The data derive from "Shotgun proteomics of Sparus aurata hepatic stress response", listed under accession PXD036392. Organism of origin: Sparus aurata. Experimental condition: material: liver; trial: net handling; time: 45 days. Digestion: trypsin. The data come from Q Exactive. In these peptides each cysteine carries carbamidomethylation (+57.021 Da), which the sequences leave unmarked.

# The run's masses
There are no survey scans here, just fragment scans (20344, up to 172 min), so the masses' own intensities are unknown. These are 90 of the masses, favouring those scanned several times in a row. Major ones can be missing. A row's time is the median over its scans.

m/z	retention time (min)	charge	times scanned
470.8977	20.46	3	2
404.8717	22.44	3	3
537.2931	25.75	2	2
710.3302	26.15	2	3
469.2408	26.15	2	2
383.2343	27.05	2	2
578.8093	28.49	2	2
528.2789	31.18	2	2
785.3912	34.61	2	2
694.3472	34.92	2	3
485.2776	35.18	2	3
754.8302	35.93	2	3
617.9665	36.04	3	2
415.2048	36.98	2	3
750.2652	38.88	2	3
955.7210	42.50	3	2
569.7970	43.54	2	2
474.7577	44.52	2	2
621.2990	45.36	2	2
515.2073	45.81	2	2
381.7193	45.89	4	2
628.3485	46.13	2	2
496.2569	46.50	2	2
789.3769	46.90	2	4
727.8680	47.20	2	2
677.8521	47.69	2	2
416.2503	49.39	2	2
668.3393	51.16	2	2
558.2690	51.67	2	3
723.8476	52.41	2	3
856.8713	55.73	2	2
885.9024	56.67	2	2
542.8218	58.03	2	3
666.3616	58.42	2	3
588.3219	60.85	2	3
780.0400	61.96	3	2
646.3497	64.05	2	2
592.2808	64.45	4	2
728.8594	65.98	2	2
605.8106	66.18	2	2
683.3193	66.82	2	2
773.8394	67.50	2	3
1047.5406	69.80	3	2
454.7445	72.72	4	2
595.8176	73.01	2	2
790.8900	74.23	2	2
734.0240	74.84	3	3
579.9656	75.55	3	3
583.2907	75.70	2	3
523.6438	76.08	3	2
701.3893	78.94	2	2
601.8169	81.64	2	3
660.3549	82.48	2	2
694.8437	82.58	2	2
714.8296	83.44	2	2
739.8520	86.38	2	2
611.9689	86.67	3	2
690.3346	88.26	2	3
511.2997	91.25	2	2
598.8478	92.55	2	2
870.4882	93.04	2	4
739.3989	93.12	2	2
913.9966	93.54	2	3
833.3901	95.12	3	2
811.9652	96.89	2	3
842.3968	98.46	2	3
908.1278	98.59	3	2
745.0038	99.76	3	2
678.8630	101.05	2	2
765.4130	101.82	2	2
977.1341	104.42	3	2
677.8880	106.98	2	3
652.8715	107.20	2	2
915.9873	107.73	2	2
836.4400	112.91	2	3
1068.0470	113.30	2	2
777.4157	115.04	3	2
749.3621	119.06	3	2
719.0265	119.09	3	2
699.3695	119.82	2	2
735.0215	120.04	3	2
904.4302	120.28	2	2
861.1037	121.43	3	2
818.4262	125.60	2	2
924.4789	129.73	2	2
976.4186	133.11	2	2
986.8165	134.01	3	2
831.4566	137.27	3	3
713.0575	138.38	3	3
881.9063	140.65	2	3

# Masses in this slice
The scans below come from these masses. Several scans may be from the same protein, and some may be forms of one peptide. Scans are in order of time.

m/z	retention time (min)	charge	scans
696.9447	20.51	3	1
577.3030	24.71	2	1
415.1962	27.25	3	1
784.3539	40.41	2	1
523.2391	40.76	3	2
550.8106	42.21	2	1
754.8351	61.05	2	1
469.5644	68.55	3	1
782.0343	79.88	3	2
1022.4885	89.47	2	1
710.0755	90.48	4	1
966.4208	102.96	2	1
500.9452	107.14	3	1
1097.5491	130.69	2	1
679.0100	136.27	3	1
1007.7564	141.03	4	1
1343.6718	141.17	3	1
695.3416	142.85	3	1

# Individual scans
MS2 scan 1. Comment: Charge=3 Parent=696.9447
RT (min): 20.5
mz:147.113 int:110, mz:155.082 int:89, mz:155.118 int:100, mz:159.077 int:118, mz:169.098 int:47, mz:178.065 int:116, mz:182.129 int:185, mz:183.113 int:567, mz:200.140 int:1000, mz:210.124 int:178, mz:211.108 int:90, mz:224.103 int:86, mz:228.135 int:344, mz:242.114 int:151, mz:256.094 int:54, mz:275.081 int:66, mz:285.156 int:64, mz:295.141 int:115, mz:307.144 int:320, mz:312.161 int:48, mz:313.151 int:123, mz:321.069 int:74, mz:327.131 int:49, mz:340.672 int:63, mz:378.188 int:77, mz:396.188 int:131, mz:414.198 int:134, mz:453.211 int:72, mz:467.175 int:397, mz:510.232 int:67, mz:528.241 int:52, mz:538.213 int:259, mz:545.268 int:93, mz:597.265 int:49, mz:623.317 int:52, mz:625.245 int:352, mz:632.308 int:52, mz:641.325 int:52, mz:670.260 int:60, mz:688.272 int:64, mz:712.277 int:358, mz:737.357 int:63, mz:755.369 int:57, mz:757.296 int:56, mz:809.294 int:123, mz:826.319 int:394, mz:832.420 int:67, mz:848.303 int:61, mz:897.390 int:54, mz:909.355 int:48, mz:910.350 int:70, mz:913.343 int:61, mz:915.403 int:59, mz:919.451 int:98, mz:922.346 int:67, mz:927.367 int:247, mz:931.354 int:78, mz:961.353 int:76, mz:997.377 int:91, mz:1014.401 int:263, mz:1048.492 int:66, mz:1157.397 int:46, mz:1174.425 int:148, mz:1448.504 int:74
Peptide call: QVPGSATGGCCSTNSSACCK (confidence 0.99)
Interpreted peaks:
mz:147.113 int:110 (y1+), mz:155.082 int:89 (int PG), mz:155.118 int:100 (n/a), mz:159.077 int:118 (int SA), mz:169.098 int:47 (n/a), mz:178.065 int:116 (n/a), mz:182.129 int:185 (n/a), mz:183.113 int:567 (n/a), mz:200.140 int:1000 (a2+), mz:210.124 int:178 (b2-H2O+), mz:211.108 int:90 (b2-NH3+), mz:224.103 int:86 (int PGS-H2O), mz:228.135 int:344 (b2+), mz:242.114 int:151 (int PGS), mz:256.094 int:54 (n/a), mz:275.081 int:66 (int GGC), mz:285.156 int:64 (n/a), mz:295.141 int:115 (n/a), mz:307.144 int:320 (y2+), mz:312.161 int:48 (n/a), mz:313.151 int:123 (int PGSA), mz:321.069 int:74 (int CC), mz:327.131 int:49 (n/a), mz:340.672 int:63 (n/a), mz:378.188 int:77 (n/a), mz:396.188 int:131 (n/a), mz:414.198 int:134 (int PGSAT), mz:453.211 int:72 (n/a), mz:467.175 int:397 (y3+), mz:510.232 int:67 (n/a), mz:528.241 int:52 (n/a), mz:538.213 int:259 (y4+), mz:545.268 int:93 (n/a), mz:597.265 int:49 (n/a), mz:623.317 int:52 (b7-H2O+), mz:625.245 int:352 (y5+), mz:632.308 int:52 (n/a), mz:641.325 int:52 (b7+), mz:670.260 int:60 (n/a), mz:688.272 int:64 (n/a), mz:712.277 int:358 (y6+), mz:737.357 int:63 (b9-H2O+), mz:755.369 int:57 (b9+), mz:757.296 int:56 (n/a), mz:809.294 int:123 (y7-NH3+), mz:826.319 int:394 (y7+), mz:832.420 int:67 (n/a), mz:848.303 int:61 (n/a), mz:897.390 int:54 (b10-H2O+), mz:909.355 int:48 (y8-H2O+), mz:910.350 int:70 (y8-NH3+), mz:913.343 int:61 (n/a), mz:915.403 int:59 (b10+), mz:919.451 int:98 (n/a), mz:922.346 int:67 (y18-H2O++), mz:927.367 int:247 (y8+), mz:931.354 int:78 (y18++), mz:961.353 int:76 (n/a), mz:997.377 int:91 (y9-NH3+), mz:1014.401 int:263 (y9+), mz:1048.492 int:66 (n/a), mz:1157.397 int:46 (y10-NH3+), mz:1174.425 int:148 (y10+), mz:1448.504 int:74 (y13+)

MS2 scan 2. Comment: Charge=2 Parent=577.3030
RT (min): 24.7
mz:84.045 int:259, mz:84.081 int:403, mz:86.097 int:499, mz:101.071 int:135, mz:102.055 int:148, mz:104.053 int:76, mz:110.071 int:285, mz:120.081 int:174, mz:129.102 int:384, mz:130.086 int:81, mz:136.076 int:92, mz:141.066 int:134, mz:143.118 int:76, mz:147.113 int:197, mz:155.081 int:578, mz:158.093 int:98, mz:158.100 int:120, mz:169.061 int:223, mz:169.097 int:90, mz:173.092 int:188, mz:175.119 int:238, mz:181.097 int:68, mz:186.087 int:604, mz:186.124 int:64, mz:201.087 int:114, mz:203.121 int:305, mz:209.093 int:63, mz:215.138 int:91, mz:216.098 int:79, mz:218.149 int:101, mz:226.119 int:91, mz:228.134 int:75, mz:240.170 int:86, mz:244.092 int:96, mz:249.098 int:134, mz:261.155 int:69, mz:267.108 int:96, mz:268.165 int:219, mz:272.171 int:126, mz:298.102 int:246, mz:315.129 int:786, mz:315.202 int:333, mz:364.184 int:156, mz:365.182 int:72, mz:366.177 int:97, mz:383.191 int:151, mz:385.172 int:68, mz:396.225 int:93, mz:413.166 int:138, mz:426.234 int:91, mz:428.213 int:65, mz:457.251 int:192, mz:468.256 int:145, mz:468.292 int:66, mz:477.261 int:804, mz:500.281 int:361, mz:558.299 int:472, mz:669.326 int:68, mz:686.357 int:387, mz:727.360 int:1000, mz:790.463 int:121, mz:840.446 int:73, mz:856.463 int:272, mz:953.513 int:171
Peptide call: AEPGLQTGQPR (confidence 0.99)
Interpreted peaks:
mz:84.045 int:259 (imm E-H2O), mz:84.081 int:403 (n/a), mz:86.097 int:499 (imm L/I), mz:101.071 int:135 (imm Q), mz:102.055 int:148 (imm E), mz:104.053 int:76 (n/a), mz:110.071 int:285 (n/a), mz:120.081 int:174 (n/a), mz:129.102 int:384 (n/a), mz:130.086 int:81 (n/a), mz:136.076 int:92 (n/a), mz:141.066 int:134 (n/a), mz:143.118 int:76 (n/a), mz:147.113 int:197 (n/a), mz:155.081 int:578 (n/a), mz:158.093 int:98 (y1-NH3+), mz:158.100 int:120 (n/a), mz:169.061 int:223 (n/a), mz:169.097 int:90 (n/a), mz:173.092 int:188 (a2+), mz:175.119 int:238 (y1+), mz:181.097 int:68 (n/a), mz:186.087 int:604 (n/a), mz:186.124 int:64 (n/a), mz:201.087 int:114 (b2+), mz:203.121 int:305 (n/a), mz:209.093 int:63 (n/a), mz:215.138 int:91 (n/a), mz:216.098 int:79 (n/a), mz:218.149 int:101 (n/a), mz:226.119 int:91 (n/a), mz:228.134 int:75 (n/a), mz:240.170 int:86 (n/a), mz:244.092 int:96 (n/a), mz:249.098 int:134 (n/a), mz:261.155 int:69 (n/a), mz:267.108 int:96 (n/a), mz:268.165 int:219 (int PGL), mz:272.171 int:126 (y2+), mz:298.102 int:246 (n/a), mz:315.129 int:786 (n/a), mz:315.202 int:333 (n/a), mz:364.184 int:156 (n/a), mz:365.182 int:72 (n/a), mz:366.177 int:97 (n/a), mz:383.191 int:151 (n/a), mz:385.172 int:68 (n/a), mz:396.225 int:93 (int PGLQ), mz:413.166 int:138 (n/a), mz:426.234 int:91 (n/a), mz:428.213 int:65 (n/a), mz:457.251 int:192 (y4+), mz:468.256 int:145 (y9-H2O++), mz:468.292 int:66 (n/a), mz:477.261 int:804 (y9++), mz:500.281 int:361 (n/a), mz:558.299 int:472 (y5+), mz:669.326 int:68 (y6-NH3+), mz:686.357 int:387 (y6+), mz:727.360 int:1000 (n/a), mz:790.463 int:121 (n/a), mz:840.446 int:73 (n/a), mz:856.463 int:272 (y8+), mz:953.513 int:171 (y9+)

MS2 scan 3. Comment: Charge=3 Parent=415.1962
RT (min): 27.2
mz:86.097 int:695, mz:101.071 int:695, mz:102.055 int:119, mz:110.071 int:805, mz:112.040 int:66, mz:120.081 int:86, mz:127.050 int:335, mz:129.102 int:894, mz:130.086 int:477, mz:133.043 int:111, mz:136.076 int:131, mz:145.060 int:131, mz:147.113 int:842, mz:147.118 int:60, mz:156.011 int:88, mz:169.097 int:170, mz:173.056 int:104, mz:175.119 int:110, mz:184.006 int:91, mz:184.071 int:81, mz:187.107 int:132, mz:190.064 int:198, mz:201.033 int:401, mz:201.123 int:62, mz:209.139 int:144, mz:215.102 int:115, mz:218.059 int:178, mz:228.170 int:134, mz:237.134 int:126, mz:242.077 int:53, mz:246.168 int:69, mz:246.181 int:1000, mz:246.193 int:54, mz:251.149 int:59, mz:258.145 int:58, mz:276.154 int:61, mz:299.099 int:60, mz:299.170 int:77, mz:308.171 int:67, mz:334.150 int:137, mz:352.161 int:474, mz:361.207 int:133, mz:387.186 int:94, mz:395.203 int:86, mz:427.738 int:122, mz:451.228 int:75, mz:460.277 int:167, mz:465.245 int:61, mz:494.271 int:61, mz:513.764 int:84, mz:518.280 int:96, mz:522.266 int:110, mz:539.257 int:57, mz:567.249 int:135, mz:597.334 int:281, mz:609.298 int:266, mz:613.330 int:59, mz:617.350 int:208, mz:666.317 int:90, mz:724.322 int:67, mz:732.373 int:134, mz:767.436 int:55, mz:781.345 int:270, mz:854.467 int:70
Peptide call: GCGDSGIHVDVK (confidence 0.99)
Interpreted peaks:
mz:86.097 int:695 (imm L/I), mz:101.071 int:695 (n/a), mz:102.055 int:119 (n/a), mz:110.071 int:805 (imm H), mz:112.040 int:66 (n/a), mz:120.081 int:86 (n/a), mz:127.050 int:335 (int SG-H2O), mz:129.102 int:894 (y1-H2O+), mz:130.086 int:477 (y1-NH3+), mz:133.043 int:111 (imm C(cam)), mz:136.076 int:131 (n/a), mz:145.060 int:131 (int SG), mz:147.113 int:842 (y1+), mz:147.118 int:60 (n/a), mz:156.011 int:88 (n/a), mz:169.097 int:170 (n/a), mz:173.056 int:104 (int GD), mz:175.119 int:110 (n/a), mz:184.006 int:91 (n/a), mz:184.071 int:81 (n/a), mz:187.107 int:132 (int VD-CO), mz:190.064 int:198 (a2+), mz:201.033 int:401 (n/a), mz:201.123 int:62 (n/a), mz:209.139 int:144 (int HV-CO), mz:215.102 int:115 (int VD), mz:218.059 int:178 (b2+), mz:228.170 int:134 (y2-H2O+), mz:237.134 int:126 (int HV), mz:242.077 int:53 (n/a), mz:246.168 int:69 (n/a), mz:246.181 int:1000 (y2+), mz:246.193 int:54 (n/a), mz:251.149 int:59 (int IH), mz:258.145 int:58 (int SGI), mz:276.154 int:61 (n/a), mz:299.099 int:60 (n/a), mz:299.170 int:77 (y5++), mz:308.171 int:67 (int GIH), mz:334.150 int:137 (n/a), mz:352.161 int:474 (int HVD), mz:361.207 int:133 (y3+), mz:387.186 int:94 (n/a), mz:395.203 int:86 (int SGIH), mz:427.738 int:122 (y8++), mz:451.228 int:75 (int HVDV), mz:460.277 int:167 (y4+), mz:465.245 int:61 (int IHVD), mz:494.271 int:61 (n/a), mz:513.764 int:84 (y10++), mz:518.280 int:96 (n/a), mz:522.266 int:110 (n/a), mz:539.257 int:57 (n/a), mz:567.249 int:135 (n/a), mz:597.334 int:281 (y5+), mz:609.298 int:266 (n/a), mz:613.330 int:59 (n/a), mz:617.350 int:208 (n/a), mz:666.317 int:90 (n/a), mz:724.322 int:67 (n/a), mz:732.373 int:134 (n/a), mz:767.436 int:55 (y7+), mz:781.345 int:270 (n/a), mz:854.467 int:70 (y8+)

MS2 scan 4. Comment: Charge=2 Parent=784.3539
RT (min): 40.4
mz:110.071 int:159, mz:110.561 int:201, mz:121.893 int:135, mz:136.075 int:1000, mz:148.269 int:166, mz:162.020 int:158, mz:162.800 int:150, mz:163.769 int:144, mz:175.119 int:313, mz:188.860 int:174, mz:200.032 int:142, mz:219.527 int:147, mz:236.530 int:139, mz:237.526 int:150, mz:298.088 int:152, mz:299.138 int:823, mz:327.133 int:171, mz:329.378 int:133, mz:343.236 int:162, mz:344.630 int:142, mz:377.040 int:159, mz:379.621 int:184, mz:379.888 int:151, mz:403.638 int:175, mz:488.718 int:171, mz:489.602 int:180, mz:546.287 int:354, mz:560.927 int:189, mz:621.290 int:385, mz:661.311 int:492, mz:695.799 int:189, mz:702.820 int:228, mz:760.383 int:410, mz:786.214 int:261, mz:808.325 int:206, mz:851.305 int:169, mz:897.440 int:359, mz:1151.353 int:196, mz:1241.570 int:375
Peptide call: YYGGTEHVDELER (confidence 0.99)
Interpreted peaks:
mz:110.071 int:159 (imm H), mz:110.561 int:201 (n/a), mz:121.893 int:135 (n/a), mz:136.075 int:1000 (imm Y), mz:148.269 int:166 (n/a), mz:162.020 int:158 (n/a), mz:162.800 int:150 (n/a), mz:163.769 int:144 (n/a), mz:175.119 int:313 (y1+), mz:188.860 int:174 (n/a), mz:200.032 int:142 (n/a), mz:219.527 int:147 (n/a), mz:236.530 int:139 (n/a), mz:237.526 int:150 (n/a), mz:298.088 int:152 (n/a), mz:299.138 int:823 (a2+), mz:327.133 int:171 (b2+), mz:329.378 int:133 (n/a), mz:343.236 int:162 (n/a), mz:344.630 int:142 (n/a), mz:377.040 int:159 (n/a), mz:379.621 int:184 (n/a), mz:379.888 int:151 (n/a), mz:403.638 int:175 (n/a), mz:488.718 int:171 (n/a), mz:489.602 int:180 (n/a), mz:546.287 int:354 (y4+), mz:560.927 int:189 (n/a), mz:621.290 int:385 (y11++), mz:661.311 int:492 (y5+), mz:695.799 int:189 (n/a), mz:702.820 int:228 (y12++), mz:760.383 int:410 (y6+), mz:786.214 int:261 (n/a), mz:808.325 int:206 (b7+), mz:851.305 int:169 (n/a), mz:897.440 int:359 (y7+), mz:1151.353 int:196 (n/a), mz:1241.570 int:375 (y11+)

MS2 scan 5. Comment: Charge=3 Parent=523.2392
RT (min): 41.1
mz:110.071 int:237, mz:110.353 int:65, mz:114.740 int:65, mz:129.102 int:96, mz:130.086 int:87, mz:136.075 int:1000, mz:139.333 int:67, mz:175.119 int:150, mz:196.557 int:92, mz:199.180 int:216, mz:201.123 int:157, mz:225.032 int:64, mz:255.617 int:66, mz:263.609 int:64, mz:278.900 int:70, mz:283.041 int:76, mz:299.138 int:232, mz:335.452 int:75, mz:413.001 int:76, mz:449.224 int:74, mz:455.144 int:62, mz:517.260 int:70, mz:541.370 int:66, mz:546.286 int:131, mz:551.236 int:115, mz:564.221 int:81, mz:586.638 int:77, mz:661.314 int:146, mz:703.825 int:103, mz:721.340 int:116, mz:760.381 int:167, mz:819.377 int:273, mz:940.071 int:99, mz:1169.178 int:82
The same neutral mass as scan 4, at another charge. Shared peaks include that scan's y1+, y4+, y5+ and y6+.
Peptide call: YYGGTEHVDELER (confidence 0.90)
Interpreted peaks:
mz:110.071 int:237 (imm H), mz:110.353 int:65 (n/a), mz:114.740 int:65 (n/a), mz:129.102 int:96 (n/a), mz:130.086 int:87 (n/a), mz:136.075 int:1000 (imm Y), mz:139.333 int:67 (n/a), mz:175.119 int:150 (y1+), mz:196.557 int:92 (n/a), mz:199.180 int:216 (n/a), mz:201.123 int:157 (n/a), mz:225.032 int:64 (n/a), mz:255.617 int:66 (n/a), mz:263.609 int:64 (n/a), mz:278.900 int:70 (n/a), mz:283.041 int:76 (n/a), mz:299.138 int:232 (a2+), mz:335.452 int:75 (n/a), mz:413.001 int:76 (n/a), mz:449.224 int:74 (y7++), mz:455.144 int:62 (n/a), mz:517.260 int:70 (n/a), mz:541.370 int:66 (n/a), mz:546.286 int:131 (y4+), mz:551.236 int:115 (n/a), mz:564.221 int:81 (n/a), mz:586.638 int:77 (n/a), mz:661.314 int:146 (y5+), mz:703.825 int:103 (n/a), mz:721.340 int:116 (n/a), mz:760.381 int:167 (y6+), mz:819.377 int:273 (n/a), mz:940.071 int:99 (n/a), mz:1169.178 int:82 (n/a)

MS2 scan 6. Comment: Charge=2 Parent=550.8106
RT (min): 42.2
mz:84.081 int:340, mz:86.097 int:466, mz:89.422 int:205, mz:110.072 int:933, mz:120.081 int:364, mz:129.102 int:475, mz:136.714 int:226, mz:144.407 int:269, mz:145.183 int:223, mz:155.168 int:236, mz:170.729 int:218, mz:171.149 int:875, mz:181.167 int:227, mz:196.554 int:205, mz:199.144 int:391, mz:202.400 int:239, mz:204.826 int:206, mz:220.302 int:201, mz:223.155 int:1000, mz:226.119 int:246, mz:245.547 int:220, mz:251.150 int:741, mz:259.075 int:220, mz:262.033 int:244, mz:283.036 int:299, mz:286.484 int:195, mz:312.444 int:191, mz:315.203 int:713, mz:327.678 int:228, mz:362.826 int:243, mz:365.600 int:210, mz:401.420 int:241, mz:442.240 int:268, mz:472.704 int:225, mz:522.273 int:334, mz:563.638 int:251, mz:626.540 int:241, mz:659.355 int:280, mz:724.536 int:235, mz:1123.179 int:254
Peptide call: VVGSVACLPAK (confidence 0.90)
Interpreted peaks:
mz:84.081 int:340 (imm K-NH3), mz:86.097 int:466 (imm L/I), mz:89.422 int:205 (n/a), mz:110.072 int:933 (n/a), mz:120.081 int:364 (n/a), mz:129.102 int:475 (y1-H2O+), mz:136.714 int:226 (n/a), mz:144.407 int:269 (n/a), mz:145.183 int:223 (n/a), mz:155.168 int:236 (n/a), mz:170.729 int:218 (n/a), mz:171.149 int:875 (a2+), mz:181.167 int:227 (n/a), mz:196.554 int:205 (n/a), mz:199.144 int:391 (b2+), mz:202.400 int:239 (n/a), mz:204.826 int:206 (n/a), mz:220.302 int:201 (n/a), mz:223.155 int:1000 (n/a), mz:226.119 int:246 (n/a), mz:245.547 int:220 (n/a), mz:251.150 int:741 (n/a), mz:259.075 int:220 (n/a), mz:262.033 int:244 (n/a), mz:283.036 int:299 (n/a), mz:286.484 int:195 (n/a), mz:312.444 int:191 (n/a), mz:315.203 int:713 (y3+), mz:327.678 int:228 (n/a), mz:362.826 int:243 (n/a), mz:365.600 int:210 (n/a), mz:401.420 int:241 (n/a), mz:442.240 int:268 (n/a), mz:472.704 int:225 (n/a), mz:522.273 int:334 (n/a), mz:563.638 int:251 (n/a), mz:626.540 int:241 (n/a), mz:659.355 int:280 (y6+), mz:724.536 int:235 (n/a), mz:1123.179 int:254 (n/a)

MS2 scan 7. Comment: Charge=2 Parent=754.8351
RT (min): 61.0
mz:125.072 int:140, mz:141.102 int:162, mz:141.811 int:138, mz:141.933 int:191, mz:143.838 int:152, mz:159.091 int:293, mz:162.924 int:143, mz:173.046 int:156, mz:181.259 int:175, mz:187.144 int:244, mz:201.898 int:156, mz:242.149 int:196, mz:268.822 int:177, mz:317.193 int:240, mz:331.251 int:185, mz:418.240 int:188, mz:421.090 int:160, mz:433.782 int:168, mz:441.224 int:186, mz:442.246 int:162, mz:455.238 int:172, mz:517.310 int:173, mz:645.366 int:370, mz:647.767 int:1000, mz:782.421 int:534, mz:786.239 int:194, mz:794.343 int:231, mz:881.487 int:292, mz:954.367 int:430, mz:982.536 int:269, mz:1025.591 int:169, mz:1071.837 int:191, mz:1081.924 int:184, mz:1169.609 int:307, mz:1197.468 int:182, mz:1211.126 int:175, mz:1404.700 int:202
Peptide call: TLPGWCCSTEAAR (confidence 0.90)
Interpreted peaks:
mz:125.072 int:140 (n/a), mz:141.102 int:162 (n/a), mz:141.811 int:138 (n/a), mz:141.933 int:191 (n/a), mz:143.838 int:152 (n/a), mz:159.091 int:293 (imm W), mz:162.924 int:143 (n/a), mz:173.046 int:156 (n/a), mz:181.259 int:175 (n/a), mz:187.144 int:244 (a2+), mz:201.898 int:156 (n/a), mz:242.149 int:196 (n/a), mz:268.822 int:177 (n/a), mz:317.193 int:240 (y3+), mz:331.251 int:185 (n/a), mz:418.240 int:188 (n/a), mz:421.090 int:160 (n/a), mz:433.782 int:168 (n/a), mz:441.224 int:186 (n/a), mz:442.246 int:162 (n/a), mz:455.238 int:172 (n/a), mz:517.310 int:173 (n/a), mz:645.366 int:370 (n/a), mz:647.767 int:1000 (y11++), mz:782.421 int:534 (n/a), mz:786.239 int:194 (n/a), mz:794.343 int:231 (y7+), mz:881.487 int:292 (n/a), mz:954.367 int:430 (y8+), mz:982.536 int:269 (n/a), mz:1025.591 int:169 (n/a), mz:1071.837 int:191 (n/a), mz:1081.924 int:184 (n/a), mz:1169.609 int:307 (n/a), mz:1197.468 int:182 (y10+), mz:1211.126 int:175 (n/a), mz:1404.700 int:202 (n/a)
Likely co-fragmented peptide: LGAVDATVHQVVSGR, charge 2, m/z 754.91; its peaks: b3+ 242.15, y4+ 418.24, y5+ 517.31, y6+ 645.37, y7+ 782.42, y8+ 881.49, y9+ 982.54

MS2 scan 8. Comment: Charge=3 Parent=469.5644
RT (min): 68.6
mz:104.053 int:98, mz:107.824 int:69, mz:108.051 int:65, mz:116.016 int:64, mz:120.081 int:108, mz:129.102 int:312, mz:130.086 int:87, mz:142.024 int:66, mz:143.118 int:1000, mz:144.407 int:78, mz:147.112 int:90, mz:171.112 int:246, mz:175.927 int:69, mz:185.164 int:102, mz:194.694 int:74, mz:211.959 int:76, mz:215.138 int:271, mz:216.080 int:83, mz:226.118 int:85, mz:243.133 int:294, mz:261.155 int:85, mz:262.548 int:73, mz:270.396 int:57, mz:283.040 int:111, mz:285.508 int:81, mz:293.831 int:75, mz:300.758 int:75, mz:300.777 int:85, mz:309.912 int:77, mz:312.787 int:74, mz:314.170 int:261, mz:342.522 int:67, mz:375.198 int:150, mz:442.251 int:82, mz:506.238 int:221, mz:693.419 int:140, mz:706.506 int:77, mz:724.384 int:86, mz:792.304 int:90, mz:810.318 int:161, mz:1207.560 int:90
Peptide call: AVLEALGSCMNNK (confidence 0.99)
Interpreted peaks:
mz:104.053 int:98 (imm M), mz:107.824 int:69 (n/a), mz:108.051 int:65 (n/a), mz:116.016 int:64 (n/a), mz:120.081 int:108 (n/a), mz:129.102 int:312 (y1-H2O+), mz:130.086 int:87 (y1-NH3+), mz:142.024 int:66 (n/a), mz:143.118 int:1000 (a2+), mz:144.407 int:78 (n/a), mz:147.112 int:90 (y1+), mz:171.112 int:246 (b2+), mz:175.927 int:69 (n/a), mz:185.164 int:102 (n/a), mz:194.694 int:74 (n/a), mz:211.959 int:76 (n/a), mz:215.138 int:271 (int LE-CO), mz:216.080 int:83 (n/a), mz:226.118 int:85 (n/a), mz:243.133 int:294 (int LE), mz:261.155 int:85 (y2+), mz:262.548 int:73 (n/a), mz:270.396 int:57 (n/a), mz:283.040 int:111 (n/a), mz:285.508 int:81 (n/a), mz:293.831 int:75 (n/a), mz:300.758 int:75 (n/a), mz:300.777 int:85 (n/a), mz:309.912 int:77 (n/a), mz:312.787 int:74 (n/a), mz:314.170 int:261 (int LEA), mz:342.522 int:67 (n/a), mz:375.198 int:150 (y3+), mz:442.251 int:82 (n/a), mz:506.238 int:221 (y4+), mz:693.419 int:140 (n/a), mz:706.506 int:77 (n/a), mz:724.384 int:86 (n/a), mz:792.304 int:90 (y7-H2O+), mz:810.318 int:161 (y7+), mz:1207.560 int:90 (n/a)

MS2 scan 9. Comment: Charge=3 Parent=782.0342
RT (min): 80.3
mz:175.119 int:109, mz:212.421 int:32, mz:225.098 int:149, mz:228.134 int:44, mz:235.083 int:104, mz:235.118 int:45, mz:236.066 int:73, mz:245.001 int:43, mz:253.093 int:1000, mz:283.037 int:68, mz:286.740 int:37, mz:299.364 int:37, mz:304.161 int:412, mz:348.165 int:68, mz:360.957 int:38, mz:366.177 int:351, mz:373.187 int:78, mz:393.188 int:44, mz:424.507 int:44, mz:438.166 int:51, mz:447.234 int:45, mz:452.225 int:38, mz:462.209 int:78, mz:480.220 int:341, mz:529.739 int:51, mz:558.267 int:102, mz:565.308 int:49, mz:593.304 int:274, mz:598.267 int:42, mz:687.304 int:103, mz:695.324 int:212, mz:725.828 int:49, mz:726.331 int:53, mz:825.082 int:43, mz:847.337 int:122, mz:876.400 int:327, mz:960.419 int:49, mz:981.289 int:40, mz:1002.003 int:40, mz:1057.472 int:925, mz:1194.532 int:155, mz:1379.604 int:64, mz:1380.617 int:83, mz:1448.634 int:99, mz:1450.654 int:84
Peptide call: DHINLPGFAGQHPLCGPNDER (confidence 0.99)
Interpreted peaks:
mz:175.119 int:109 (y1+), mz:212.421 int:32 (n/a), mz:225.098 int:149 (a2+), mz:228.134 int:44 (int IN), mz:235.083 int:104 (b2-H2O+), mz:235.118 int:45 (int HP), mz:236.066 int:73 (n/a), mz:245.001 int:43 (n/a), mz:253.093 int:1000 (b2+), mz:283.037 int:68 (n/a), mz:286.740 int:37 (n/a), mz:299.364 int:37 (n/a), mz:304.161 int:412 (y2+), mz:348.165 int:68 (b3-H2O+), mz:360.957 int:38 (n/a), mz:366.177 int:351 (b3+), mz:373.187 int:78 (int PGFA), mz:393.188 int:44 (n/a), mz:424.507 int:44 (n/a), mz:438.166 int:51 (n/a), mz:447.234 int:45 (n/a), mz:452.225 int:38 (a4+), mz:462.209 int:78 (b4-H2O+), mz:480.220 int:341 (b4+), mz:529.739 int:51 (n/a), mz:558.267 int:102 (int PGFAGQ), mz:565.308 int:49 (a5+), mz:593.304 int:274 (b5+), mz:598.267 int:42 (n/a), mz:687.304 int:103 (y6+), mz:695.324 int:212 (n/a), mz:725.828 int:49 (y13++), mz:726.331 int:53 (y13++ M+1), mz:825.082 int:43 (n/a), mz:847.337 int:122 (y7+), mz:876.400 int:327 (y16++), mz:960.419 int:49 (y8+), mz:981.289 int:40 (n/a), mz:1002.003 int:40 (n/a), mz:1057.472 int:925 (y9+), mz:1194.532 int:155 (y10+), mz:1379.604 int:64 (y12+), mz:1380.617 int:83 (y12+ M+1), mz:1448.634 int:99 (n/a), mz:1450.654 int:84 (y13+)

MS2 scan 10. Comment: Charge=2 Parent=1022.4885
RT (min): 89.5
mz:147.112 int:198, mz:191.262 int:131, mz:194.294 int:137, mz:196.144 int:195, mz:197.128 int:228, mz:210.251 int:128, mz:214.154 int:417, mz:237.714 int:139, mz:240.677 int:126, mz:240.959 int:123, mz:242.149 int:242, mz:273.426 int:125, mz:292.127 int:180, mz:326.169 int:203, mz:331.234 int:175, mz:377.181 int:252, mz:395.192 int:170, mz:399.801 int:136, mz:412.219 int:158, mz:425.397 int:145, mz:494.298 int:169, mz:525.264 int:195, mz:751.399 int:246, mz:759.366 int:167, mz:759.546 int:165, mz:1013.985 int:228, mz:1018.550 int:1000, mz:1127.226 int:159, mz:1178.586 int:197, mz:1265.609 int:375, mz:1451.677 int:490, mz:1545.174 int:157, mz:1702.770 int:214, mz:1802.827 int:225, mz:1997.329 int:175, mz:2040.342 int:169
Peptide call: QLTSYGESCPGLEQYAIK (confidence 0.99)
Interpreted peaks:
mz:147.112 int:198 (y1+), mz:191.262 int:131 (n/a), mz:194.294 int:137 (n/a), mz:196.144 int:195 (n/a), mz:197.128 int:228 (n/a), mz:210.251 int:128 (n/a), mz:214.154 int:417 (a2+), mz:237.714 int:139 (n/a), mz:240.677 int:126 (n/a), mz:240.959 int:123 (n/a), mz:242.149 int:242 (b2+), mz:273.426 int:125 (n/a), mz:292.127 int:180 (int QY), mz:326.169 int:203 (b3-NH3+), mz:331.234 int:175 (y3+), mz:377.181 int:252 (n/a), mz:395.192 int:170 (n/a), mz:399.801 int:136 (n/a), mz:412.219 int:158 (b4-H2O+), mz:425.397 int:145 (n/a), mz:494.298 int:169 (y4+), mz:525.264 int:195 (int PGLEQ), mz:751.399 int:246 (y6+), mz:759.366 int:167 (n/a), mz:759.546 int:165 (n/a), mz:1013.985 int:228 (precursor-NH3++), mz:1018.550 int:1000 (y9+), mz:1127.226 int:159 (n/a), mz:1178.586 int:197 (y10+), mz:1265.609 int:375 (y11+), mz:1451.677 int:490 (y13+), mz:1545.174 int:157 (n/a), mz:1702.770 int:214 (n/a), mz:1802.827 int:225 (y16+), mz:1997.329 int:175 (n/a), mz:2040.342 int:169 (n/a)

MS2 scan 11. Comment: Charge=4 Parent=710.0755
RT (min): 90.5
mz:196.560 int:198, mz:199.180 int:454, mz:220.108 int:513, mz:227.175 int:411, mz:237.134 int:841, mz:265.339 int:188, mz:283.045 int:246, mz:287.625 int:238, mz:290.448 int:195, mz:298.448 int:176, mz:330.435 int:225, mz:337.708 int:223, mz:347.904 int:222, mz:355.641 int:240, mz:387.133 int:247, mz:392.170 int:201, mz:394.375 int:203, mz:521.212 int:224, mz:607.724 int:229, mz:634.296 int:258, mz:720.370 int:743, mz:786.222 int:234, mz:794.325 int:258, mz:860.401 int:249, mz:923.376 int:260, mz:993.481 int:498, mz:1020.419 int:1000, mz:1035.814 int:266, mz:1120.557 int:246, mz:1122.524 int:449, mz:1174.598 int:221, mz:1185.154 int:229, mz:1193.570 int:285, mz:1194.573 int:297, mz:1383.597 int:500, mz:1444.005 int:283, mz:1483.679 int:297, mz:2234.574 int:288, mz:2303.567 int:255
Peptide call: VHPDVSDRYYGCGLVVPECLEGCR (confidence 0.90)
Interpreted peaks:
mz:196.560 int:198 (n/a), mz:199.180 int:454 (n/a), mz:220.108 int:513 (n/a), mz:227.175 int:411 (n/a), mz:237.134 int:841 (b2+), mz:265.339 int:188 (n/a), mz:283.045 int:246 (n/a), mz:287.625 int:238 (n/a), mz:290.448 int:195 (n/a), mz:298.448 int:176 (n/a), mz:330.435 int:225 (n/a), mz:337.708 int:223 (n/a), mz:347.904 int:222 (n/a), mz:355.641 int:240 (n/a), mz:387.133 int:247 (int PEC), mz:392.170 int:201 (y3+), mz:394.375 int:203 (n/a), mz:521.212 int:224 (y4+), mz:607.724 int:229 (n/a), mz:634.296 int:258 (y5+), mz:720.370 int:743 (n/a), mz:786.222 int:234 (n/a), mz:794.325 int:258 (y6+), mz:860.401 int:249 (n/a), mz:923.376 int:260 (y7+), mz:993.481 int:498 (n/a), mz:1020.419 int:1000 (y8+), mz:1035.814 int:266 (n/a), mz:1120.557 int:246 (n/a), mz:1122.524 int:449 (n/a), mz:1174.598 int:221 (n/a), mz:1185.154 int:229 (n/a), mz:1193.570 int:285 (n/a), mz:1194.573 int:297 (n/a), mz:1383.597 int:500 (n/a), mz:1444.005 int:283 (n/a), mz:1483.679 int:297 (n/a), mz:2234.574 int:288 (n/a), mz:2303.567 int:255 (n/a)

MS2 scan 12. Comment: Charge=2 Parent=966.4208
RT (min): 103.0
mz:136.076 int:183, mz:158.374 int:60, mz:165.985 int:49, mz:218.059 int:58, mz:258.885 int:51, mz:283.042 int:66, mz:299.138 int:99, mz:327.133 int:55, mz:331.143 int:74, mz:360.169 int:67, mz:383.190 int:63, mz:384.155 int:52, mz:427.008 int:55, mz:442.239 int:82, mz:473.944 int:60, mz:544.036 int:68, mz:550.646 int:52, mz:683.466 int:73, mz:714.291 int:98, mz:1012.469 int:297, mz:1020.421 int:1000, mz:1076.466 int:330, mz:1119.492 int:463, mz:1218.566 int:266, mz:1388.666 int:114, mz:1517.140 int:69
Peptide call: YYGCGLVVPECLEGCR (confidence 0.90)
Interpreted peaks:
mz:136.076 int:183 (imm Y), mz:158.374 int:60 (n/a), mz:165.985 int:49 (n/a), mz:218.059 int:58 (int GC), mz:258.885 int:51 (n/a), mz:283.042 int:66 (n/a), mz:299.138 int:99 (a2+), mz:327.133 int:55 (b2+), mz:331.143 int:74 (int CGL), mz:360.169 int:67 (n/a), mz:383.190 int:63 (n/a), mz:384.155 int:52 (b3+), mz:427.008 int:55 (n/a), mz:442.239 int:82 (n/a), mz:473.944 int:60 (n/a), mz:544.036 int:68 (n/a), mz:550.646 int:52 (n/a), mz:683.466 int:73 (n/a), mz:714.291 int:98 (b6+), mz:1012.469 int:297 (n/a), mz:1020.421 int:1000 (y8+), mz:1076.466 int:330 (n/a), mz:1119.492 int:463 (y9+), mz:1218.566 int:266 (y10+), mz:1388.666 int:114 (y12+), mz:1517.140 int:69 (n/a)

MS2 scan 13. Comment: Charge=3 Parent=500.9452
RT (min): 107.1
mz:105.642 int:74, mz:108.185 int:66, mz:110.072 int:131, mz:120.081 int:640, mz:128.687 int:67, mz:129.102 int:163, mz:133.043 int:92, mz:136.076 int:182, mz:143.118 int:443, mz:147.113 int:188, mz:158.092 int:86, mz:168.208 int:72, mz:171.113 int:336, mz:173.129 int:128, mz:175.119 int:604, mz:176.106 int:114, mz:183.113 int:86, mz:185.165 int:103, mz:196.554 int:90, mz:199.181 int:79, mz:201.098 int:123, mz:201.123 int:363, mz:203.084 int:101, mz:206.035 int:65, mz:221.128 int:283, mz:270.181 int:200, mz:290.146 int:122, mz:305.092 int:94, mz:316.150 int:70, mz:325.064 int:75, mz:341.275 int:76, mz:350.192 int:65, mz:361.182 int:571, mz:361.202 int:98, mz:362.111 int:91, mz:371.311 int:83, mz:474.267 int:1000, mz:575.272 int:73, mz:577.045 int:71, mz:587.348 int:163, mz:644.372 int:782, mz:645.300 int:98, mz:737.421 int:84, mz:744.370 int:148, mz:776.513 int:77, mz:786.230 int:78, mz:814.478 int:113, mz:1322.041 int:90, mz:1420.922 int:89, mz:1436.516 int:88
Peptide call: VAVICGSGLGLLADR (confidence 0.99)
Interpreted peaks:
mz:105.642 int:74 (n/a), mz:108.185 int:66 (n/a), mz:110.072 int:131 (n/a), mz:120.081 int:640 (n/a), mz:128.687 int:67 (n/a), mz:129.102 int:163 (n/a), mz:133.043 int:92 (imm C(cam)), mz:136.076 int:182 (n/a), mz:143.118 int:443 (a2+), mz:147.113 int:188 (n/a), mz:158.092 int:86 (y1-NH3+), mz:168.208 int:72 (n/a), mz:171.113 int:336 (b2+), mz:173.129 int:128 (n/a), mz:175.119 int:604 (y1+), mz:176.106 int:114 (n/a), mz:183.113 int:86 (n/a), mz:185.165 int:103 (n/a), mz:196.554 int:90 (n/a), mz:199.181 int:79 (n/a), mz:201.098 int:123 (n/a), mz:201.123 int:363 (n/a), mz:203.084 int:101 (n/a), mz:206.035 int:65 (n/a), mz:221.128 int:283 (n/a), mz:270.181 int:200 (b3+), mz:290.146 int:122 (y2+), mz:305.092 int:94 (int CGS), mz:316.150 int:70 (n/a), mz:325.064 int:75 (n/a), mz:341.275 int:76 (n/a), mz:350.192 int:65 (n/a), mz:361.182 int:571 (y3+), mz:361.202 int:98 (n/a), mz:362.111 int:91 (int CGSG), mz:371.311 int:83 (n/a), mz:474.267 int:1000 (y4+), mz:575.272 int:73 (n/a), mz:577.045 int:71 (n/a), mz:587.348 int:163 (y5+), mz:644.372 int:782 (y6+), mz:645.300 int:98 (n/a), mz:737.421 int:84 (n/a), mz:744.370 int:148 (b8+), mz:776.513 int:77 (n/a), mz:786.230 int:78 (n/a), mz:814.478 int:113 (y8+), mz:1322.041 int:90 (n/a), mz:1420.922 int:89 (n/a), mz:1436.516 int:88 (n/a)

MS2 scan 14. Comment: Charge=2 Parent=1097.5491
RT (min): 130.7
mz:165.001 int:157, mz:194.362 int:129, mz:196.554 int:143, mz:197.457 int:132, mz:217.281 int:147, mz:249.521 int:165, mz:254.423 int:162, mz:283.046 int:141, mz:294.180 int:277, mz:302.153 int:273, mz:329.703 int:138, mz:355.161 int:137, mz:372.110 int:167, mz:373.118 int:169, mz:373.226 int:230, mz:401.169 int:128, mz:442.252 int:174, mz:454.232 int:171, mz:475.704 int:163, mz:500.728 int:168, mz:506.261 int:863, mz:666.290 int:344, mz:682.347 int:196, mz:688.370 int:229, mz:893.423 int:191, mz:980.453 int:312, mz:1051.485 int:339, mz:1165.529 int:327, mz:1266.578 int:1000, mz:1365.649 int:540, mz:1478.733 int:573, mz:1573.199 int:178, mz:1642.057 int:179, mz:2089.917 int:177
Peptide call: LMGVESVLVTNASGGICPDFK (confidence 0.99)
Interpreted peaks:
mz:165.001 int:157 (n/a), mz:194.362 int:129 (n/a), mz:196.554 int:143 (n/a), mz:197.457 int:132 (n/a), mz:217.281 int:147 (n/a), mz:249.521 int:165 (n/a), mz:254.423 int:162 (n/a), mz:283.046 int:141 (n/a), mz:294.180 int:277 (y2+), mz:302.153 int:273 (b3+), mz:329.703 int:138 (n/a), mz:355.161 int:137 (n/a), mz:372.110 int:167 (n/a), mz:373.118 int:169 (int CPD), mz:373.226 int:230 (n/a), mz:401.169 int:128 (n/a), mz:442.252 int:174 (n/a), mz:454.232 int:171 (n/a), mz:475.704 int:163 (n/a), mz:500.728 int:168 (n/a), mz:506.261 int:863 (y4+), mz:666.290 int:344 (y5+), mz:682.347 int:196 (n/a), mz:688.370 int:229 (n/a), mz:893.423 int:191 (y8+), mz:980.453 int:312 (y9+), mz:1051.485 int:339 (y10+), mz:1165.529 int:327 (y11+), mz:1266.578 int:1000 (y12+), mz:1365.649 int:540 (y13+), mz:1478.733 int:573 (y14+), mz:1573.199 int:178 (n/a), mz:1642.057 int:179 (n/a), mz:2089.917 int:177 (n/a)

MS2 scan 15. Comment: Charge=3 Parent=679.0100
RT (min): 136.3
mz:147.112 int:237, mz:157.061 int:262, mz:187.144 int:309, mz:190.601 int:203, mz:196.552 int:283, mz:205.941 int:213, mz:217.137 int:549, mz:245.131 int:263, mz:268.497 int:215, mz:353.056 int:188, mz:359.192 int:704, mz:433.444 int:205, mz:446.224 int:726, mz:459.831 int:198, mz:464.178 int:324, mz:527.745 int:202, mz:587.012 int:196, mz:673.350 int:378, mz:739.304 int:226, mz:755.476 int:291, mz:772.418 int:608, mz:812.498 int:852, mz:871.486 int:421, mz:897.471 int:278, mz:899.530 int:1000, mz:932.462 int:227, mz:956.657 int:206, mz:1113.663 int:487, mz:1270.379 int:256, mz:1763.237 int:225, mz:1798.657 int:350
Peptide call: NSFDIIISNCVVNLSPDK (confidence 0.90)
Interpreted peaks:
mz:147.112 int:237 (y1+), mz:157.061 int:262 (n/a), mz:187.144 int:309 (n/a), mz:190.601 int:203 (n/a), mz:196.552 int:283 (n/a), mz:205.941 int:213 (n/a), mz:217.137 int:549 (n/a), mz:245.131 int:263 (n/a), mz:268.497 int:215 (n/a), mz:353.056 int:188 (n/a), mz:359.192 int:704 (y3+), mz:433.444 int:205 (n/a), mz:446.224 int:726 (y4+), mz:459.831 int:198 (n/a), mz:464.178 int:324 (b4+), mz:527.745 int:202 (n/a), mz:587.012 int:196 (n/a), mz:673.350 int:378 (y6+), mz:739.304 int:226 (n/a), mz:755.476 int:291 (n/a), mz:772.418 int:608 (y7+), mz:812.498 int:852 (n/a), mz:871.486 int:421 (y8+), mz:897.471 int:278 (n/a), mz:899.530 int:1000 (n/a), mz:932.462 int:227 (n/a), mz:956.657 int:206 (n/a), mz:1113.663 int:487 (n/a), mz:1270.379 int:256 (n/a), mz:1763.237 int:225 (n/a), mz:1798.657 int:350 (n/a)
Likely co-fragmented peptide: MLTLSGPLSIIGR, charge 2, m/z 679.40; its peaks: b2+ 245.13, y7+ 755.48, y8+ 812.50, y9+ 899.53, y11+ 1113.66

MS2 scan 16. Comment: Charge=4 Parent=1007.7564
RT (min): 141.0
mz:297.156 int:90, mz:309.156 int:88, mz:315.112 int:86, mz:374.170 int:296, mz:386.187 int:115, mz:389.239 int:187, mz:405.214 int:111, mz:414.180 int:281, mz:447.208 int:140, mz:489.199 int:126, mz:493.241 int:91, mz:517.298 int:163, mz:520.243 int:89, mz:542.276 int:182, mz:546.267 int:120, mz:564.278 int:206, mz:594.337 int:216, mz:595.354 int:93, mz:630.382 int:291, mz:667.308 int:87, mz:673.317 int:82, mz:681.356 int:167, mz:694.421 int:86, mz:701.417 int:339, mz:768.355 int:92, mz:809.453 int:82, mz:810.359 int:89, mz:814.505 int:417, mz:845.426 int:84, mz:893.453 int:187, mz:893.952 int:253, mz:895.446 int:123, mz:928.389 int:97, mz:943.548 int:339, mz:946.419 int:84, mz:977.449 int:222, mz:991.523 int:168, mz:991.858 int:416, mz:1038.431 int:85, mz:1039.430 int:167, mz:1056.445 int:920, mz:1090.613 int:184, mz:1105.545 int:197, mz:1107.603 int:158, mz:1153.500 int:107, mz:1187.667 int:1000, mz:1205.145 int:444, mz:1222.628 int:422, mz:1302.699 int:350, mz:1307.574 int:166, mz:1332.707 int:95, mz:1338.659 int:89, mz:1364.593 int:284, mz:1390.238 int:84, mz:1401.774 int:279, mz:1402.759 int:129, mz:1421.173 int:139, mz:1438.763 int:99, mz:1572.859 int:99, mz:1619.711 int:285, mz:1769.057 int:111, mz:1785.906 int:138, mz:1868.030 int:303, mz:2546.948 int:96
Peptide call: FKEDFTCQPPGGPSAPCGVKPQAGIVDPFELALQLEK (confidence 0.99)
Interpreted peaks:
mz:297.156 int:90 (int PQA), mz:309.156 int:88 (int PPGG), mz:315.112 int:86 (int PCG), mz:374.170 int:296 (int PFE), mz:386.187 int:115 (n/a), mz:389.239 int:187 (y3+), mz:405.214 int:111 (b3+), mz:414.180 int:281 (int PCGV), mz:447.208 int:140 (n/a), mz:489.199 int:126 (int DPFE), mz:493.241 int:91 (int PPGGPS), mz:517.298 int:163 (y4+), mz:520.243 int:89 (b4+), mz:542.276 int:182 (int PCGVK), mz:546.267 int:120 (n/a), mz:564.278 int:206 (n/a), mz:594.337 int:216 (y10++), mz:595.354 int:93 (n/a), mz:630.382 int:291 (y5+), mz:667.308 int:87 (b5+), mz:673.317 int:82 (n/a), mz:681.356 int:167 (n/a), mz:694.421 int:86 (n/a), mz:701.417 int:339 (y6+), mz:768.355 int:92 (b6+), mz:809.453 int:82 (n/a), mz:810.359 int:89 (b15++), mz:814.505 int:417 (y7+), mz:845.426 int:84 (n/a), mz:893.453 int:187 (n/a), mz:893.952 int:253 (n/a), mz:895.446 int:123 (n/a), mz:928.389 int:97 (b7+), mz:943.548 int:339 (y8+), mz:946.419 int:84 (n/a), mz:977.449 int:222 (n/a), mz:991.523 int:168 (y29+++), mz:991.858 int:416 (y29+++ M+1), mz:1038.431 int:85 (b8-H2O+), mz:1039.430 int:167 (n/a), mz:1056.445 int:920 (b8+), mz:1090.613 int:184 (y9+), mz:1105.545 int:197 (n/a), mz:1107.603 int:158 (n/a), mz:1153.500 int:107 (b9+), mz:1187.667 int:1000 (y10+), mz:1205.145 int:444 (y22++), mz:1222.628 int:422 (n/a), mz:1302.699 int:350 (y11+), mz:1307.574 int:166 (b11+), mz:1332.707 int:95 (y25++), mz:1338.659 int:89 (n/a), mz:1364.593 int:284 (b12+), mz:1390.238 int:84 (n/a), mz:1401.774 int:279 (y12+), mz:1402.759 int:129 (n/a), mz:1421.173 int:139 (b27++), mz:1438.763 int:99 (n/a), mz:1572.859 int:99 (n/a), mz:1619.711 int:285 (b15+), mz:1769.057 int:111 (n/a), mz:1785.906 int:138 (n/a), mz:1868.030 int:303 (y17+), mz:2546.948 int:96 (n/a)

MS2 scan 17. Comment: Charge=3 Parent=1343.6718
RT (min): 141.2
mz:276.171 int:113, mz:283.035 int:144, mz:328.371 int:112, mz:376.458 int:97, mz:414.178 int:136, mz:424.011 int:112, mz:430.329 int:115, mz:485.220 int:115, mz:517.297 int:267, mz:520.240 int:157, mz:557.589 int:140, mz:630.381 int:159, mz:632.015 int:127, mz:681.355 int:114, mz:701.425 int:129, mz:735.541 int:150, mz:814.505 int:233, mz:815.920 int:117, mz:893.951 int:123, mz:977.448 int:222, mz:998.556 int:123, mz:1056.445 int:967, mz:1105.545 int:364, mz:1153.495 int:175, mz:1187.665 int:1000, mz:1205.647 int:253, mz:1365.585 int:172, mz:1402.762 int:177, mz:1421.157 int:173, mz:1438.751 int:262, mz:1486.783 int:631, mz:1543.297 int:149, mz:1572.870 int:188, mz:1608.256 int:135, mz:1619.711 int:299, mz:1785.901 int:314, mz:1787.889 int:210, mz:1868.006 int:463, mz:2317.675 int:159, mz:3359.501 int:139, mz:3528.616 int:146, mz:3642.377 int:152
Peptide call: FKEDFTCQPPGGPSAPCGVKPQAGIVDPFELALQLEK selected as M+1 (confidence 0.90)
Interpreted peaks:
mz:276.171 int:113 (b2+), mz:283.035 int:144 (n/a), mz:328.371 int:112 (n/a), mz:376.458 int:97 (n/a), mz:414.178 int:136 (int PCGV), mz:424.011 int:112 (n/a), mz:430.329 int:115 (n/a), mz:485.220 int:115 (n/a), mz:517.297 int:267 (y4+), mz:520.240 int:157 (b4+), mz:557.589 int:140 (n/a), mz:630.381 int:159 (y5+), mz:632.015 int:127 (n/a), mz:681.355 int:114 (n/a), mz:701.425 int:129 (y6+), mz:735.541 int:150 (n/a), mz:814.505 int:233 (y7+), mz:815.920 int:117 (n/a), mz:893.951 int:123 (n/a), mz:977.448 int:222 (n/a), mz:998.556 int:123 (y18++), mz:1056.445 int:967 (b8+), mz:1105.545 int:364 (n/a), mz:1153.495 int:175 (b9+), mz:1187.665 int:1000 (y10+), mz:1205.647 int:253 (n/a), mz:1365.585 int:172 (n/a), mz:1402.762 int:177 (n/a), mz:1421.157 int:173 (b27++), mz:1438.751 int:262 (n/a), mz:1486.783 int:631 (y29++), mz:1543.297 int:149 (n/a), mz:1572.870 int:188 (n/a), mz:1608.256 int:135 (n/a), mz:1619.711 int:299 (b15+), mz:1785.901 int:314 (n/a), mz:1787.889 int:210 (n/a), mz:1868.006 int:463 (y17+), mz:2317.675 int:159 (n/a), mz:3359.501 int:139 (n/a), mz:3528.616 int:146 (n/a), mz:3642.377 int:152 (n/a)

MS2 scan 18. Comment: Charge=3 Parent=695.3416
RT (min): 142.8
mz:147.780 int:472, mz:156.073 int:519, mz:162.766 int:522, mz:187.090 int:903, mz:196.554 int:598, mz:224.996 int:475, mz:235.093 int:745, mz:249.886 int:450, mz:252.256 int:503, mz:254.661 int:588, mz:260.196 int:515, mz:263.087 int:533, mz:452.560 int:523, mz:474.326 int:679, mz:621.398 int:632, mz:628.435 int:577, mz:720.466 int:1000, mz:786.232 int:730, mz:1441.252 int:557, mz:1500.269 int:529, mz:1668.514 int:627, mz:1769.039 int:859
Peptide call: MMMEPLSVNDSEVFTIIK (confidence 0.90)
Interpreted peaks:
mz:147.780 int:472 (n/a), mz:156.073 int:519 (n/a), mz:162.766 int:522 (n/a), mz:187.090 int:903 (n/a), mz:196.554 int:598 (n/a), mz:224.996 int:475 (n/a), mz:235.093 int:745 (a2+), mz:249.886 int:450 (n/a), mz:252.256 int:503 (n/a), mz:254.661 int:588 (n/a), mz:260.196 int:515 (y2+), mz:263.087 int:533 (b2+), mz:452.560 int:523 (n/a), mz:474.326 int:679 (y4+), mz:621.398 int:632 (y5+), mz:628.435 int:577 (n/a), mz:720.466 int:1000 (y6+), mz:786.232 int:730 (n/a), mz:1441.252 int:557 (n/a), mz:1500.269 int:529 (n/a), mz:1668.514 int:627 (n/a), mz:1769.039 int:859 (n/a)

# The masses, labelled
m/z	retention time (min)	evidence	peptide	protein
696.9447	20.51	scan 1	QVPGSATGGCCSTNSSACCK	AS3MT
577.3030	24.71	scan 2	AEPGLQTGQPR	MTHFSD
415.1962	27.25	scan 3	GCGDSGIHVDVK	AS3MT
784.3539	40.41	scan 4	YYGGTEHVDELER	SHMT1
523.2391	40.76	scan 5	YYGGTEHVDELER	SHMT1
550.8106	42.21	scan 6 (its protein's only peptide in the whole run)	VVGSVACLPAK	nat8 (rests on one peptide)
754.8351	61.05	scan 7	TLPGWCCSTEAAR	adssl
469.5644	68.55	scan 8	AVLEALGSCMNNK	SHMT1
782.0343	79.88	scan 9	DHINLPGFAGQHPLCGPNDER	pnp4b
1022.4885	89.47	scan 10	QLTSYGESCPGLEQYAIK	CCT8
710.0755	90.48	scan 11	VHPDVSDRYYGCGLVVPECLEGCR	AS3MT
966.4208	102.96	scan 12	YYGCGLVVPECLEGCR	AS3MT
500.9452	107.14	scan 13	VAVICGSGLGLLADR	pnp4b
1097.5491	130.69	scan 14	LMGVESVLVTNASGGICPDFK	pnp4b
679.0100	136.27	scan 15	NSFDIIISNCVVNLSPDK	AS3MT
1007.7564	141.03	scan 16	FKEDFTCQPPGGPSAPCGVKPQAGIVDPFELALQLEK	AS3MT
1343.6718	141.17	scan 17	FKEDFTCQPPGGPSAPCGVKPQAGIVDPFELALQLEK selected as M+1	AS3MT
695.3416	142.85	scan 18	MMMEPLSVNDSEVFTIIK	SHMT1

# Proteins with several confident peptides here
- Scans 1, 3, 11, 12, 15, 16 and 17: 6 peptides of Arsenite methyltransferase (AS3MT, A0A671TYC6). These scans cover residues 11-22, 58-81, 155-172 and 320-376 of its 376 residues.
- Scans 4, 5, 8 and 18: 3 peptides of Serine hydroxymethyltransferase (SHMT1, A0A671WIA5). These scans cover residues 23-40, 62-74 and 84-96 of its 485 residues.
- Scans 9, 13 and 14: 3 peptides of Purine nucleoside phosphorylase (pnp4b, A0A671UJG9). These scans cover residues 28-42, 106-126 and 135-155 of its 291 residues.